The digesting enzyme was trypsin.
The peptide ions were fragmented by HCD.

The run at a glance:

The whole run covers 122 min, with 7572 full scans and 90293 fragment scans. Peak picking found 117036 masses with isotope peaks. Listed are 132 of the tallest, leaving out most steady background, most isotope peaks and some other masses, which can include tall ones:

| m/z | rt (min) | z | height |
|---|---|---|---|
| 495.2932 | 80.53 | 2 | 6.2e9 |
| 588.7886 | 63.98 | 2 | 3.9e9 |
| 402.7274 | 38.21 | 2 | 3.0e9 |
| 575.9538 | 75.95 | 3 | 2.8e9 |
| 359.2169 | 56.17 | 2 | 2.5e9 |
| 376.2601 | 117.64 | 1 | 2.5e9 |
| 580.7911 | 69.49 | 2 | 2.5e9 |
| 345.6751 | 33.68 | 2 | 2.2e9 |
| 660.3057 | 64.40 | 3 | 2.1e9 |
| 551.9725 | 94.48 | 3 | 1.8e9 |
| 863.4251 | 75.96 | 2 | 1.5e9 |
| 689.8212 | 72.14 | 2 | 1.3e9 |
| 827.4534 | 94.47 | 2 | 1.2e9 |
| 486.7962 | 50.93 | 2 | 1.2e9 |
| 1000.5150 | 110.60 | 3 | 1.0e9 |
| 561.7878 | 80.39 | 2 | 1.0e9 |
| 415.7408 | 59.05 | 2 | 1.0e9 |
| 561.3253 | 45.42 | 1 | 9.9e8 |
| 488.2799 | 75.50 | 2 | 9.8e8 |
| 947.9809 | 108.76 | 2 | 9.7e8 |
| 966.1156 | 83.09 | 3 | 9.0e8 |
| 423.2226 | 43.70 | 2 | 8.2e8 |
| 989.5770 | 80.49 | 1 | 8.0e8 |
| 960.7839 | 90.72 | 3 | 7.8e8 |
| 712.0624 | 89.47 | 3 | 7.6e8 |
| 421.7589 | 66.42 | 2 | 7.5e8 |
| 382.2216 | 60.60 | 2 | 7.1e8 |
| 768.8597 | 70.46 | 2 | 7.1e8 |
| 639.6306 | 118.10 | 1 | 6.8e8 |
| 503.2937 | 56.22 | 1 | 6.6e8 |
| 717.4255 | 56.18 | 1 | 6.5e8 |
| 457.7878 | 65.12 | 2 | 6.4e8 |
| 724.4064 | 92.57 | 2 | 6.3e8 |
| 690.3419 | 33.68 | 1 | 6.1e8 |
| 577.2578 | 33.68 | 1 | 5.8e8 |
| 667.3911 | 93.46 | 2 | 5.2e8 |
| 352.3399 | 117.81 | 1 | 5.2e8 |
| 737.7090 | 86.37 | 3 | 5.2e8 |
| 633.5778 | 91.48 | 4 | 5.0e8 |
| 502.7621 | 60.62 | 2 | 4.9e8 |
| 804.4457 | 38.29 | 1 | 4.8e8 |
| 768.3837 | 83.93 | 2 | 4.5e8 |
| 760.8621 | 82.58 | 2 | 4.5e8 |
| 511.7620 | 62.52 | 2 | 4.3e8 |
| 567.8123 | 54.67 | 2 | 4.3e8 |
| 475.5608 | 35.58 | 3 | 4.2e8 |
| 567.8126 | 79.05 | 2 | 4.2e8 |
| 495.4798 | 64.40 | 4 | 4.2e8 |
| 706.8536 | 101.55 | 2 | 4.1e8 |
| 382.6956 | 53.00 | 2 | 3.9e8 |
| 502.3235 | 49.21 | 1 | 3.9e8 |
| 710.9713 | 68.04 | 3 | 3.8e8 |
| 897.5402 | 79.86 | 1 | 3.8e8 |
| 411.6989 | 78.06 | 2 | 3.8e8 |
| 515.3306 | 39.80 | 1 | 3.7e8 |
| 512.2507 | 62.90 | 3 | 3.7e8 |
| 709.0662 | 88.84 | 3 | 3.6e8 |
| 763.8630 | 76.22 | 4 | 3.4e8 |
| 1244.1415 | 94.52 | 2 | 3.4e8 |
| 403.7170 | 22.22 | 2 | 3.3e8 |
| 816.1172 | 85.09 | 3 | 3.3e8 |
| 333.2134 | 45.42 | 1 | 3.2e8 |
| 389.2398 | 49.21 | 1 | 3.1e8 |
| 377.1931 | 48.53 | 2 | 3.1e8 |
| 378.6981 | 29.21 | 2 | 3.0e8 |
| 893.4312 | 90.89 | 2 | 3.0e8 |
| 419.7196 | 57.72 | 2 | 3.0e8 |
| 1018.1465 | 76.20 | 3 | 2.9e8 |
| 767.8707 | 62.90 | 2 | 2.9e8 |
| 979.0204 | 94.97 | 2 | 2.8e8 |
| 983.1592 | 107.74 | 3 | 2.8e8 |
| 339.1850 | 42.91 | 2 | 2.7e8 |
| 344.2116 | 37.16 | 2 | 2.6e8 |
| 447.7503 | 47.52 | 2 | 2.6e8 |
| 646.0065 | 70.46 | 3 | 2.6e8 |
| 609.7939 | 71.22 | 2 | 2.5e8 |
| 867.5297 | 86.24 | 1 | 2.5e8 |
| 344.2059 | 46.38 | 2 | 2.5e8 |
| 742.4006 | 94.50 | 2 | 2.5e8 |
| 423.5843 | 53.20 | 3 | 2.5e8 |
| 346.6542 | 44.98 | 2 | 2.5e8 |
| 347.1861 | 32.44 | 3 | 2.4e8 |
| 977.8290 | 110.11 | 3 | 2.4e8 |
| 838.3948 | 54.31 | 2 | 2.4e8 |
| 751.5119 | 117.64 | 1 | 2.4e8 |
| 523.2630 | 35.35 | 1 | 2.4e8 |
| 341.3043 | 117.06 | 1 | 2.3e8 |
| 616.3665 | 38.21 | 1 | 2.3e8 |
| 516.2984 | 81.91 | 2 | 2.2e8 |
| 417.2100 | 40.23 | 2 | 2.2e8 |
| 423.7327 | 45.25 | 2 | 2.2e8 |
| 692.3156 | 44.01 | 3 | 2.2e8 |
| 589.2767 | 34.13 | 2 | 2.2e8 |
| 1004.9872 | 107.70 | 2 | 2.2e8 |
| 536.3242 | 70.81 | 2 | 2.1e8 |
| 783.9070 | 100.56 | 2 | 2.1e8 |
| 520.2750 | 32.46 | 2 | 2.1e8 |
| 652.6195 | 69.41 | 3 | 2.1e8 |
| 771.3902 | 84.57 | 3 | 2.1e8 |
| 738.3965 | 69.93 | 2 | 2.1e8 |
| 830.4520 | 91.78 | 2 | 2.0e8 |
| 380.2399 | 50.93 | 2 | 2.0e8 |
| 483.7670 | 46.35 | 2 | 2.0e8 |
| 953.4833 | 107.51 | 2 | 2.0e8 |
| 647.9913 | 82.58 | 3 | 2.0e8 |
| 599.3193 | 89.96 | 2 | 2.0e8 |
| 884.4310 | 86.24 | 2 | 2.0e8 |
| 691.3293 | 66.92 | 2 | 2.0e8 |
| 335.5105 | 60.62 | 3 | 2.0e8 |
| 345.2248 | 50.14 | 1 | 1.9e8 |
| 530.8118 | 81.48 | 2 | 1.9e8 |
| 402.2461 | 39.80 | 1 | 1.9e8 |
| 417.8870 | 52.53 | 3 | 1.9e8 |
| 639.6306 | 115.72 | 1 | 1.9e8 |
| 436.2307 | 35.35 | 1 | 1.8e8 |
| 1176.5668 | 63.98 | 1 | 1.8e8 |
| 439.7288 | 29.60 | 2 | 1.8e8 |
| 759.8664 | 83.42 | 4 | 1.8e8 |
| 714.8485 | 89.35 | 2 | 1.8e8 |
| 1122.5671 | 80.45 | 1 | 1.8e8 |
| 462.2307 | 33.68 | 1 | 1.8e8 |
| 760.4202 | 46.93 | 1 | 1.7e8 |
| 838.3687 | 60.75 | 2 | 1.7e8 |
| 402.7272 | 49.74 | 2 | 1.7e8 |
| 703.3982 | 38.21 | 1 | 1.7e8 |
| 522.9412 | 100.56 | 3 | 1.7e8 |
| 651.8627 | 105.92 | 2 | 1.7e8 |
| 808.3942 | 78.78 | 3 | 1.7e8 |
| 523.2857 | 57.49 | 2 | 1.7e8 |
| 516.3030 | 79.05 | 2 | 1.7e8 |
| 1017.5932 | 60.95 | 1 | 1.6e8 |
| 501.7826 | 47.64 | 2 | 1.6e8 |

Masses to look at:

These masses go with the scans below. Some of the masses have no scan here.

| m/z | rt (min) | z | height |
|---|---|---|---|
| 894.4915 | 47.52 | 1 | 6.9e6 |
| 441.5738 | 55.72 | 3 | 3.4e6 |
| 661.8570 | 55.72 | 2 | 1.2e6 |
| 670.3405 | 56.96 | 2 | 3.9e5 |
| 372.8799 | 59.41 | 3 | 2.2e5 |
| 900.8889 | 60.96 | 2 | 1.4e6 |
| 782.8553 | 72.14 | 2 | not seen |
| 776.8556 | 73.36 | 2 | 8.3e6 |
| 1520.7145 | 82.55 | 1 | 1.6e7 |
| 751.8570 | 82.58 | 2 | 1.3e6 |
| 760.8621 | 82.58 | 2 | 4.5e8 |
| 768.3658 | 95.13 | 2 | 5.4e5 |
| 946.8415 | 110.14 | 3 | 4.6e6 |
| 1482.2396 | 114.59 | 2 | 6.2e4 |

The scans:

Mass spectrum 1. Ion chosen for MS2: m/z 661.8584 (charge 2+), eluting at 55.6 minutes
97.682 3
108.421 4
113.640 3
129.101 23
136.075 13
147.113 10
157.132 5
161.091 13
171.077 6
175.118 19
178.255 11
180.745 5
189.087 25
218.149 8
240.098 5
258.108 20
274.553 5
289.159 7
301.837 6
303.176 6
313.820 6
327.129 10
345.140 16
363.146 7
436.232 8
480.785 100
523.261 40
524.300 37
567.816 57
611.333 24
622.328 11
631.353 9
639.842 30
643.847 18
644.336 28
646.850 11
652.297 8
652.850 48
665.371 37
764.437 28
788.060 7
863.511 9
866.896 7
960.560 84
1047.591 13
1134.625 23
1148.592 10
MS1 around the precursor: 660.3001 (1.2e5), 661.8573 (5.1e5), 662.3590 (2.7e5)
What each peak is:
mz,ion
175.118,y1 +R
289.159,y2 +N
436.232,y3 +F
523.261,y4 +S
665.371,y5 +K[+14.0157]
764.437,y6 +V
863.511,y7 +V
960.560,y8 +P
480.785,y8++
1047.591,y9 +S
524.300,y9++
1134.625,y10 +S
567.816,y10++
611.333,y11++ +S
189.087,b2 +TS
1148.592,b11
171.077,b2-H2O
258.108,b3-H2O
345.140,b4-H2O
161.091,a2
652.850,parent-H2O++
Best candidate: TSSSPVVK[+14.0157]SFNR
Reliability: 0.90

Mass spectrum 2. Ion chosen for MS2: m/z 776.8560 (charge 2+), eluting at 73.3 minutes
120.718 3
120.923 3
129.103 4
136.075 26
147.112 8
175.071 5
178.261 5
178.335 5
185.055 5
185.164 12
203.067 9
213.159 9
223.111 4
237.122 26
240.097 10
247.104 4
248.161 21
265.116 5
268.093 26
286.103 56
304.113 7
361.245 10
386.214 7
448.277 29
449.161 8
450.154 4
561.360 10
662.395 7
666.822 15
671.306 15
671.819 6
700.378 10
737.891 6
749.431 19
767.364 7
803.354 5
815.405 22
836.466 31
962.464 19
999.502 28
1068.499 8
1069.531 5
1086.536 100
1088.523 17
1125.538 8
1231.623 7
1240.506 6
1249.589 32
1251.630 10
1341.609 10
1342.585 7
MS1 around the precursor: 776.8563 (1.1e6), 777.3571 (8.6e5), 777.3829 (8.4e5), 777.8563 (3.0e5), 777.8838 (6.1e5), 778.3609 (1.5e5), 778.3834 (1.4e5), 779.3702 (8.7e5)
What each peak is:
mz,ion
147.112,y1 +K
248.161,y2 +T
361.245,y3 +L
448.277,y4 +S
561.360,y5 +L
749.431,y7 +ST
836.466,y8 +S
999.502,y9 +M[+31.9898]
1086.536,y10 +S
1249.589,y11 +Y
203.067,b2 +DS
304.113,b3 +T
129.103,y1-H2O
666.822,y12-H2O++
185.055,b2-H2O
286.103,b3-H2O
449.161,b4-H2O
175.071,a2
237.122,TY-CO internal
265.116,TY internal
136.075,Y immonium
Best candidate: DSTYSM[+31.9898]SSTLSLTK
Reliability: 0.90

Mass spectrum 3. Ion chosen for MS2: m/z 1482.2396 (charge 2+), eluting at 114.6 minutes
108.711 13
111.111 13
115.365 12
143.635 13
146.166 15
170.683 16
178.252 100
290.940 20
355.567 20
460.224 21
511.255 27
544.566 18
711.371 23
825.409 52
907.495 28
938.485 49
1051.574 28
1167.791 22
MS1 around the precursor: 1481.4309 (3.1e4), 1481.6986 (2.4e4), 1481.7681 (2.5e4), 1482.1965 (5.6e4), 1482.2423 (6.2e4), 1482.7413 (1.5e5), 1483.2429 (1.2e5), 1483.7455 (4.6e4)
What each peak is:
mz,ion
511.255,y4
711.371,y6 +TV
825.409,y7 +N
938.485,y8 +I
1051.574,y9 +I
Best candidate: AGETFEFQAEITQLM[+15.9949]SLIINTVYSNK
Reliability: 0.60

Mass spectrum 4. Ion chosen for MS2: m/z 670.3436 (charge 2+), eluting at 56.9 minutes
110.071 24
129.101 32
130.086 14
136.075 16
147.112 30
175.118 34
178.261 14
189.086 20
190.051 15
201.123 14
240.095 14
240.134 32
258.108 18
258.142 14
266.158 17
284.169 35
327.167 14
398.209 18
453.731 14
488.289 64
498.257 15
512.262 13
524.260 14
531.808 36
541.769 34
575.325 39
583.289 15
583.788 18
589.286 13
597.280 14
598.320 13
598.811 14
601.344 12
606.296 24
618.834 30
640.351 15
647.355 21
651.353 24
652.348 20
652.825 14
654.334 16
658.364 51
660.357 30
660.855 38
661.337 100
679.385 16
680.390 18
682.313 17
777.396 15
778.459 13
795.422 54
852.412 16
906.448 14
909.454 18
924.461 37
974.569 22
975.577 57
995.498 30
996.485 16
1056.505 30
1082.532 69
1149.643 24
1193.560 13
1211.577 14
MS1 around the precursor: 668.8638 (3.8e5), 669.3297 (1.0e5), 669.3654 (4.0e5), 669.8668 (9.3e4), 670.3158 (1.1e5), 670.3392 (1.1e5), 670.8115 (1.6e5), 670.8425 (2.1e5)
What each peak is:
mz,ion
147.112,y1 +K
284.169,y2 +H
601.344,y5 +IGF
658.364,y6 +G
795.422,y7 +H
398.209,y7++
924.461,y8 +E
995.498,y9 +A
498.257,y9++
1082.532,y10 +S
541.769,y10++
598.320,y11++ +I
258.142,b3 +GSI
682.313,b7
852.412,b9 +GI
1056.505,b11 +GF
1193.560,b12 +H
597.280,b12++
129.101,y1-H2O
130.086,y1-NH3
266.158,y2-H2O
906.448,y8-H2O
453.731,y8-H2O++
240.134,b3-H2O
327.167,b4-H2O
661.337,parent-H2O++
201.123,SI internal
110.071,H immonium
Best candidate: GSISAEHGIGFHK
Reliability: 0.99

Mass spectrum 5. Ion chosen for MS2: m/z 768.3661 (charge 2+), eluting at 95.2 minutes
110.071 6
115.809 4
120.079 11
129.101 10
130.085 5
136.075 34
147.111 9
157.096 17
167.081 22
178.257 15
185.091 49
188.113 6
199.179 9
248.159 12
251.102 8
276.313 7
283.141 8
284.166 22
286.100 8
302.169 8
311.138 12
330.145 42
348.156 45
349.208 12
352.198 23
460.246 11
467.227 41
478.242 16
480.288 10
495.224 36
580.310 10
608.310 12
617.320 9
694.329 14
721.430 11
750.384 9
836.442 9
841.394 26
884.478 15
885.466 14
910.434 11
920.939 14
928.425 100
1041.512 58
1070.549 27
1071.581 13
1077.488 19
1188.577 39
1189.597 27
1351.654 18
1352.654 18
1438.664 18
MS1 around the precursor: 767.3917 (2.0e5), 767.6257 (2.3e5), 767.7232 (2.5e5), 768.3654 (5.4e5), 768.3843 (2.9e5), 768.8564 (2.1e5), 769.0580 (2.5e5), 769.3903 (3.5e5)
What each peak is:
mz,ion
147.111,y1 +K
248.159,y2 +T
349.208,y3 +T
478.242,y4 +E
694.329,y6 +TD
841.394,y7 +F
928.425,y8 +S
1041.512,y9 +I
1188.577,y10 +F
1351.654,y11 +Y
1438.664,y12 +S
185.091,b2 +PS
348.156,b3 +Y
495.224,b4 +F
608.310,b5 +I
129.101,y1-H2O
130.085,y1-NH3
460.246,y4-H2O
167.081,b2-H2O
330.145,b3-H2O
157.096,a2
467.227,a4
580.310,a5
251.102,SY internal
311.138,YF internal
120.079,F immonium
136.075,Y immonium
1352.654,y11 isotope
Best candidate: PSYFISFTDETTK
Reliability: 0.99

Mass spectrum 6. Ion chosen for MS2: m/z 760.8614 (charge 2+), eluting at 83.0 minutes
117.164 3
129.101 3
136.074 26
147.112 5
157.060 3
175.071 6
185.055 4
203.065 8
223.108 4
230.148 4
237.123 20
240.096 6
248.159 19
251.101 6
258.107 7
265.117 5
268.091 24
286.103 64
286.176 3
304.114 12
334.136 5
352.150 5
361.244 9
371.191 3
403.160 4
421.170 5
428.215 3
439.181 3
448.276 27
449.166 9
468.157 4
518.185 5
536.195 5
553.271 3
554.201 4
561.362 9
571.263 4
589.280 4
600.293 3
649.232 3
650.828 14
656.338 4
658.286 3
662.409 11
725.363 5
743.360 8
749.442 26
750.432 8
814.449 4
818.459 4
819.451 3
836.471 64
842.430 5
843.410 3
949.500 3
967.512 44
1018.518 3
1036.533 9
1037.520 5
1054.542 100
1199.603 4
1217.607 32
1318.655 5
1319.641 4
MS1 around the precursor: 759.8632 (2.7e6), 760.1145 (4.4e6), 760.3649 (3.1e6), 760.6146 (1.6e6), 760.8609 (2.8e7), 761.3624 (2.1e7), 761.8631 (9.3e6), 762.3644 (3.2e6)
Against scan 2, the neutral mass is about 31.99 Da lighter. Shared peaks include that scan's b3, y1, y2, y3, y4, y5, y7 and y8. Shifted by that mass: scan 2's y9 to 967.512, y10 to 1054.542, y11 to 1217.607.
What each peak is:
mz,ion
147.112,y1 +K
248.159,y2 +T
361.244,y3 +L
448.276,y4 +S
561.362,y5 +L
662.409,y6 +T
749.442,y7 +S
836.471,y8 +S
967.512,y9 +M
1054.542,y10 +S
1217.607,y11 +Y
1318.655,y12 +T
203.065,b2 +DS
304.114,b3 +T
129.101,y1-H2O
230.148,y2-H2O
818.459,y8-H2O
819.451,y8-NH3
949.500,y9-H2O
1036.533,y10-H2O
1037.520,y10-NH3
1199.603,y11-H2O
650.828,y12-H2O++
185.055,b2-H2O
286.103,b3-H2O
449.166,b4-H2O
536.195,b5-H2O
175.071,a2
223.108,YS-CO internal
237.123,TY-CO internal
251.101,YS internal
265.117,TY internal
352.150,STY internal
439.181,STYS internal
136.074,Y immonium
Best candidate: DSTYSMSSTLSLTK
Reliability: 0.99

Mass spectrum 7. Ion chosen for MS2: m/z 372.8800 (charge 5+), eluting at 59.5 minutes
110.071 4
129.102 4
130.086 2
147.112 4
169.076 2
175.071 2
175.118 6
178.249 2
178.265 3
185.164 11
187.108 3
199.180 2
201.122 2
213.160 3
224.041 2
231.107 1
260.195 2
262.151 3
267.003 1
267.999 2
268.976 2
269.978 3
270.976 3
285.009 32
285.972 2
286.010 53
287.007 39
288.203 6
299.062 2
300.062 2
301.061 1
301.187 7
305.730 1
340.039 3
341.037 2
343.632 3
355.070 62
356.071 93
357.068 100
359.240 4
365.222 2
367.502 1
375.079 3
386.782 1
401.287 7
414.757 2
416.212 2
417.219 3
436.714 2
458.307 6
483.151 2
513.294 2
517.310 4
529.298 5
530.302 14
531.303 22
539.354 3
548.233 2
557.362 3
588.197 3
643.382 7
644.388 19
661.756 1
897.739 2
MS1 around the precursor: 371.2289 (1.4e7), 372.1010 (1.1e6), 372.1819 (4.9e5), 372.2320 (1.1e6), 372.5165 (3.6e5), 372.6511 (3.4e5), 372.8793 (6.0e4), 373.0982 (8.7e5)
What each peak is: none made
Best candidate: unknown

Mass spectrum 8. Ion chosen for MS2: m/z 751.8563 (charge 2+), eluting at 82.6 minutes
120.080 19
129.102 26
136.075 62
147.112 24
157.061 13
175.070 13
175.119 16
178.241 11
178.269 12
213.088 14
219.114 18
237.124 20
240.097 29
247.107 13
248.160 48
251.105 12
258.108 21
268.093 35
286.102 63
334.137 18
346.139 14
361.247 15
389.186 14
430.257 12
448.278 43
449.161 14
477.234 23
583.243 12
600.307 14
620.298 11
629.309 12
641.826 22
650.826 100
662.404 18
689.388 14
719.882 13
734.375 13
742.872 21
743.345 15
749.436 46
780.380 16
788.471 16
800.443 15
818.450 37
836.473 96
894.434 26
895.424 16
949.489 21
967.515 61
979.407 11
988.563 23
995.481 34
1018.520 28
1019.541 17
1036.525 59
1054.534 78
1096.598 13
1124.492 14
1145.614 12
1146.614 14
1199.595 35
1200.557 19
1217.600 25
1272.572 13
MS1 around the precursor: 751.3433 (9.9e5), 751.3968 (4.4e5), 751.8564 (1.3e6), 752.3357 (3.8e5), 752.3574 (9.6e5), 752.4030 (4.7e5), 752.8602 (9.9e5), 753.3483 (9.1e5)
What each peak is:
mz,ion
147.112,y1 +K
248.160,y2 +T
361.247,y3 +L
448.278,y4 +S
662.404,y6 +TL
749.436,y7 +S
836.473,y8 +S
967.515,y9 +M
1036.525,y10 +S[-18.0106]
1199.595,y11 +Y
600.307,y11++
650.826,y12++ +T
129.102,y1-H2O
818.450,y8-H2O
949.489,y9-H2O
1018.520,y10-H2O
641.826,y12-H2O++
286.102,b3-H2O
449.161,b4-H2O
175.070,a2
743.345,parent-NH3++
334.137,TYS[-18.0106] internal
136.075,Y immonium
Best candidate: DSTYS[-18.0106]MSSTLSLTK
Reliability: 0.30
Could also be: DST[-18.0106]YSMSSTLSLTK [0.30]; DS[-18.0106]TYSMSSTLSLTK [0.15]; D[-18.0106]STYSMSSTLSLTK [0.10]

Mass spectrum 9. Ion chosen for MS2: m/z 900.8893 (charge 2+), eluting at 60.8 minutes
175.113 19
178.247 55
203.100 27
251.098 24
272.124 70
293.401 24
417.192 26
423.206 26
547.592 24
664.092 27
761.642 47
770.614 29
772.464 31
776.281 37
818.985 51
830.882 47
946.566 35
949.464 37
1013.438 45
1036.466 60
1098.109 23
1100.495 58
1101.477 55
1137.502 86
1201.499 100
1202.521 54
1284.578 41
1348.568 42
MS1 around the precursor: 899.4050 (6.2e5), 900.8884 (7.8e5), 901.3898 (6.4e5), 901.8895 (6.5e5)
What each peak is:
mz,ion
423.206,y3 +TM[+15.9949]R
1013.438,y9
1201.499,y11 +TS
1348.568,y12 +F
203.100,b2 +TT
1137.502,y11-CH4SO
1284.578,y12-CH4SO
272.124,b3-H2O
Best candidate: TTSYFTSSSSNNTTM[+15.9949]R
Reliability: 0.90

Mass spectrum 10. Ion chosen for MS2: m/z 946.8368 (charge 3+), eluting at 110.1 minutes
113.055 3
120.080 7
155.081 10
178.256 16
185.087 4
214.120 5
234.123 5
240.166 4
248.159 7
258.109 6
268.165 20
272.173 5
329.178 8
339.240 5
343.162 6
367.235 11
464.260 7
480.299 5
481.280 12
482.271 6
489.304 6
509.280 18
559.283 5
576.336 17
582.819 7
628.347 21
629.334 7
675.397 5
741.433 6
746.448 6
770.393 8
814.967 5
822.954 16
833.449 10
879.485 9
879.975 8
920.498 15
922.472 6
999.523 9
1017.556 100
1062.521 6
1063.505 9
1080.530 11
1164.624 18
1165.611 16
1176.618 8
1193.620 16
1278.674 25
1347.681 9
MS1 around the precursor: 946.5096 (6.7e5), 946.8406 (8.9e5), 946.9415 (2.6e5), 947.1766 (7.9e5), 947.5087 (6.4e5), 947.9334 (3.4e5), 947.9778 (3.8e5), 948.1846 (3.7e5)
What each peak is:
mz,ion
248.159,y2 +TK
489.304,y4 +LQ
576.336,y5 +S
675.397,y6 +V
746.448,y7 +A
920.498,y9 +SS
1017.556,y10 +P
509.280,y10++
1164.624,y11 +F
582.819,y11++
1278.674,y12 +N
822.954,y16++
879.485,y17++ +L
329.178,b4
1080.530,b10
1193.620,b11 +L
1347.681,b13 +PG
1062.521,b10-H2O
1063.505,b10-NH3
155.081,PG internal
214.120,VN internal
268.165,LPG internal
343.162,PSSA internal
367.235,VLPG internal
481.280,PGLVN internal
628.347,PGLVNF internal
120.080,F immonium
Best candidate: GGLTYNDFLVLPGLVNFPSSAVSLQTK selected as M+1
Reliability: 0.85

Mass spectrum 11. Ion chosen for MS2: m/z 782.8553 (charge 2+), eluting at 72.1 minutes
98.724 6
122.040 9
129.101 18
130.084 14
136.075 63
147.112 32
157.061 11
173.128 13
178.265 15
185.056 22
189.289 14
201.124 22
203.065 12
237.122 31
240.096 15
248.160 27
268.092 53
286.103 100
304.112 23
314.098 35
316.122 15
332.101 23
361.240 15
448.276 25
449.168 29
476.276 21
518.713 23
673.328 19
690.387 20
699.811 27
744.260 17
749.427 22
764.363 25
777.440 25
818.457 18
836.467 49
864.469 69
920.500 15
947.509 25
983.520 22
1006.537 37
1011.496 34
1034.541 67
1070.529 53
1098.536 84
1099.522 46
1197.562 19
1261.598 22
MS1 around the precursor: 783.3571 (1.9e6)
What each peak is:
mz,ion
147.112,y1 +K
248.160,y2 +T
361.240,y3 +L
448.276,y4 +S
777.440,y7 +S[+27.9949]TL
864.469,y8 +S
1011.496,y9 +M[+15.9949]
1098.536,y10 +S
1261.598,y11 +Y
203.065,b2 +DS
304.112,b3 +T
129.101,y1-H2O
130.084,y1-NH3
947.509,y9-CH4SO
1034.541,y10-CH4SO
185.056,b2-H2O
286.103,b3-H2O
449.168,b4-H2O
173.128,LS-CO internal
201.124,LS internal
136.075,Y immonium
Best candidate: DSTYSM[+15.9949]SS[+27.9949]TLSLTK
Reliability: 0.35
Could also be: DSTYSM[+15.9949]SST[+27.9949]LSLTK [0.15]; DSTYSM[+15.9949]S[+27.9949]STLSLTK [0.15]; DSTYS[+27.9949]M[+15.9949]SSTLSLTK [0.10]

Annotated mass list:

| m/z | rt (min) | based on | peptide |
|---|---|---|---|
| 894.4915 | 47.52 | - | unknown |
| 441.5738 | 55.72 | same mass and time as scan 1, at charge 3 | TSSSPVVK[+14.0157]SFNR |
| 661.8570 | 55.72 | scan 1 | TSSSPVVK[+14.0157]SFNR |
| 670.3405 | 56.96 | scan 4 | GSISAEHGIGFHK |
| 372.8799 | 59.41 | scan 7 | unknown |
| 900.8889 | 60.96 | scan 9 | TTSYFTSSSSNNTTM[+15.9949]R |
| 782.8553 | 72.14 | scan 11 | DSTYSM[+15.9949]SS[+27.9949]TLSLTK (only a guess) |
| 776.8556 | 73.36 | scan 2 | DSTYSM[+31.9898]SSTLSLTK |
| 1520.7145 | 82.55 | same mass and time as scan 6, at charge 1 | DSTYSMSSTLSLTK |
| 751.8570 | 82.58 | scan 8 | DSTYS[-18.0106]MSSTLSLTK (site uncertain) |
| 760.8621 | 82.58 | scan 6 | DSTYSMSSTLSLTK |
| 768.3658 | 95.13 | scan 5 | PSYFISFTDETTK |
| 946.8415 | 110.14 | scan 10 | GGLTYNDFLVLPGLVNFPSSAVSLQTK selected as M+1 |
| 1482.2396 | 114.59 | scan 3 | AGETFEFQAEITQLM[+15.9949]SLIINTVYSNK (uncertain) |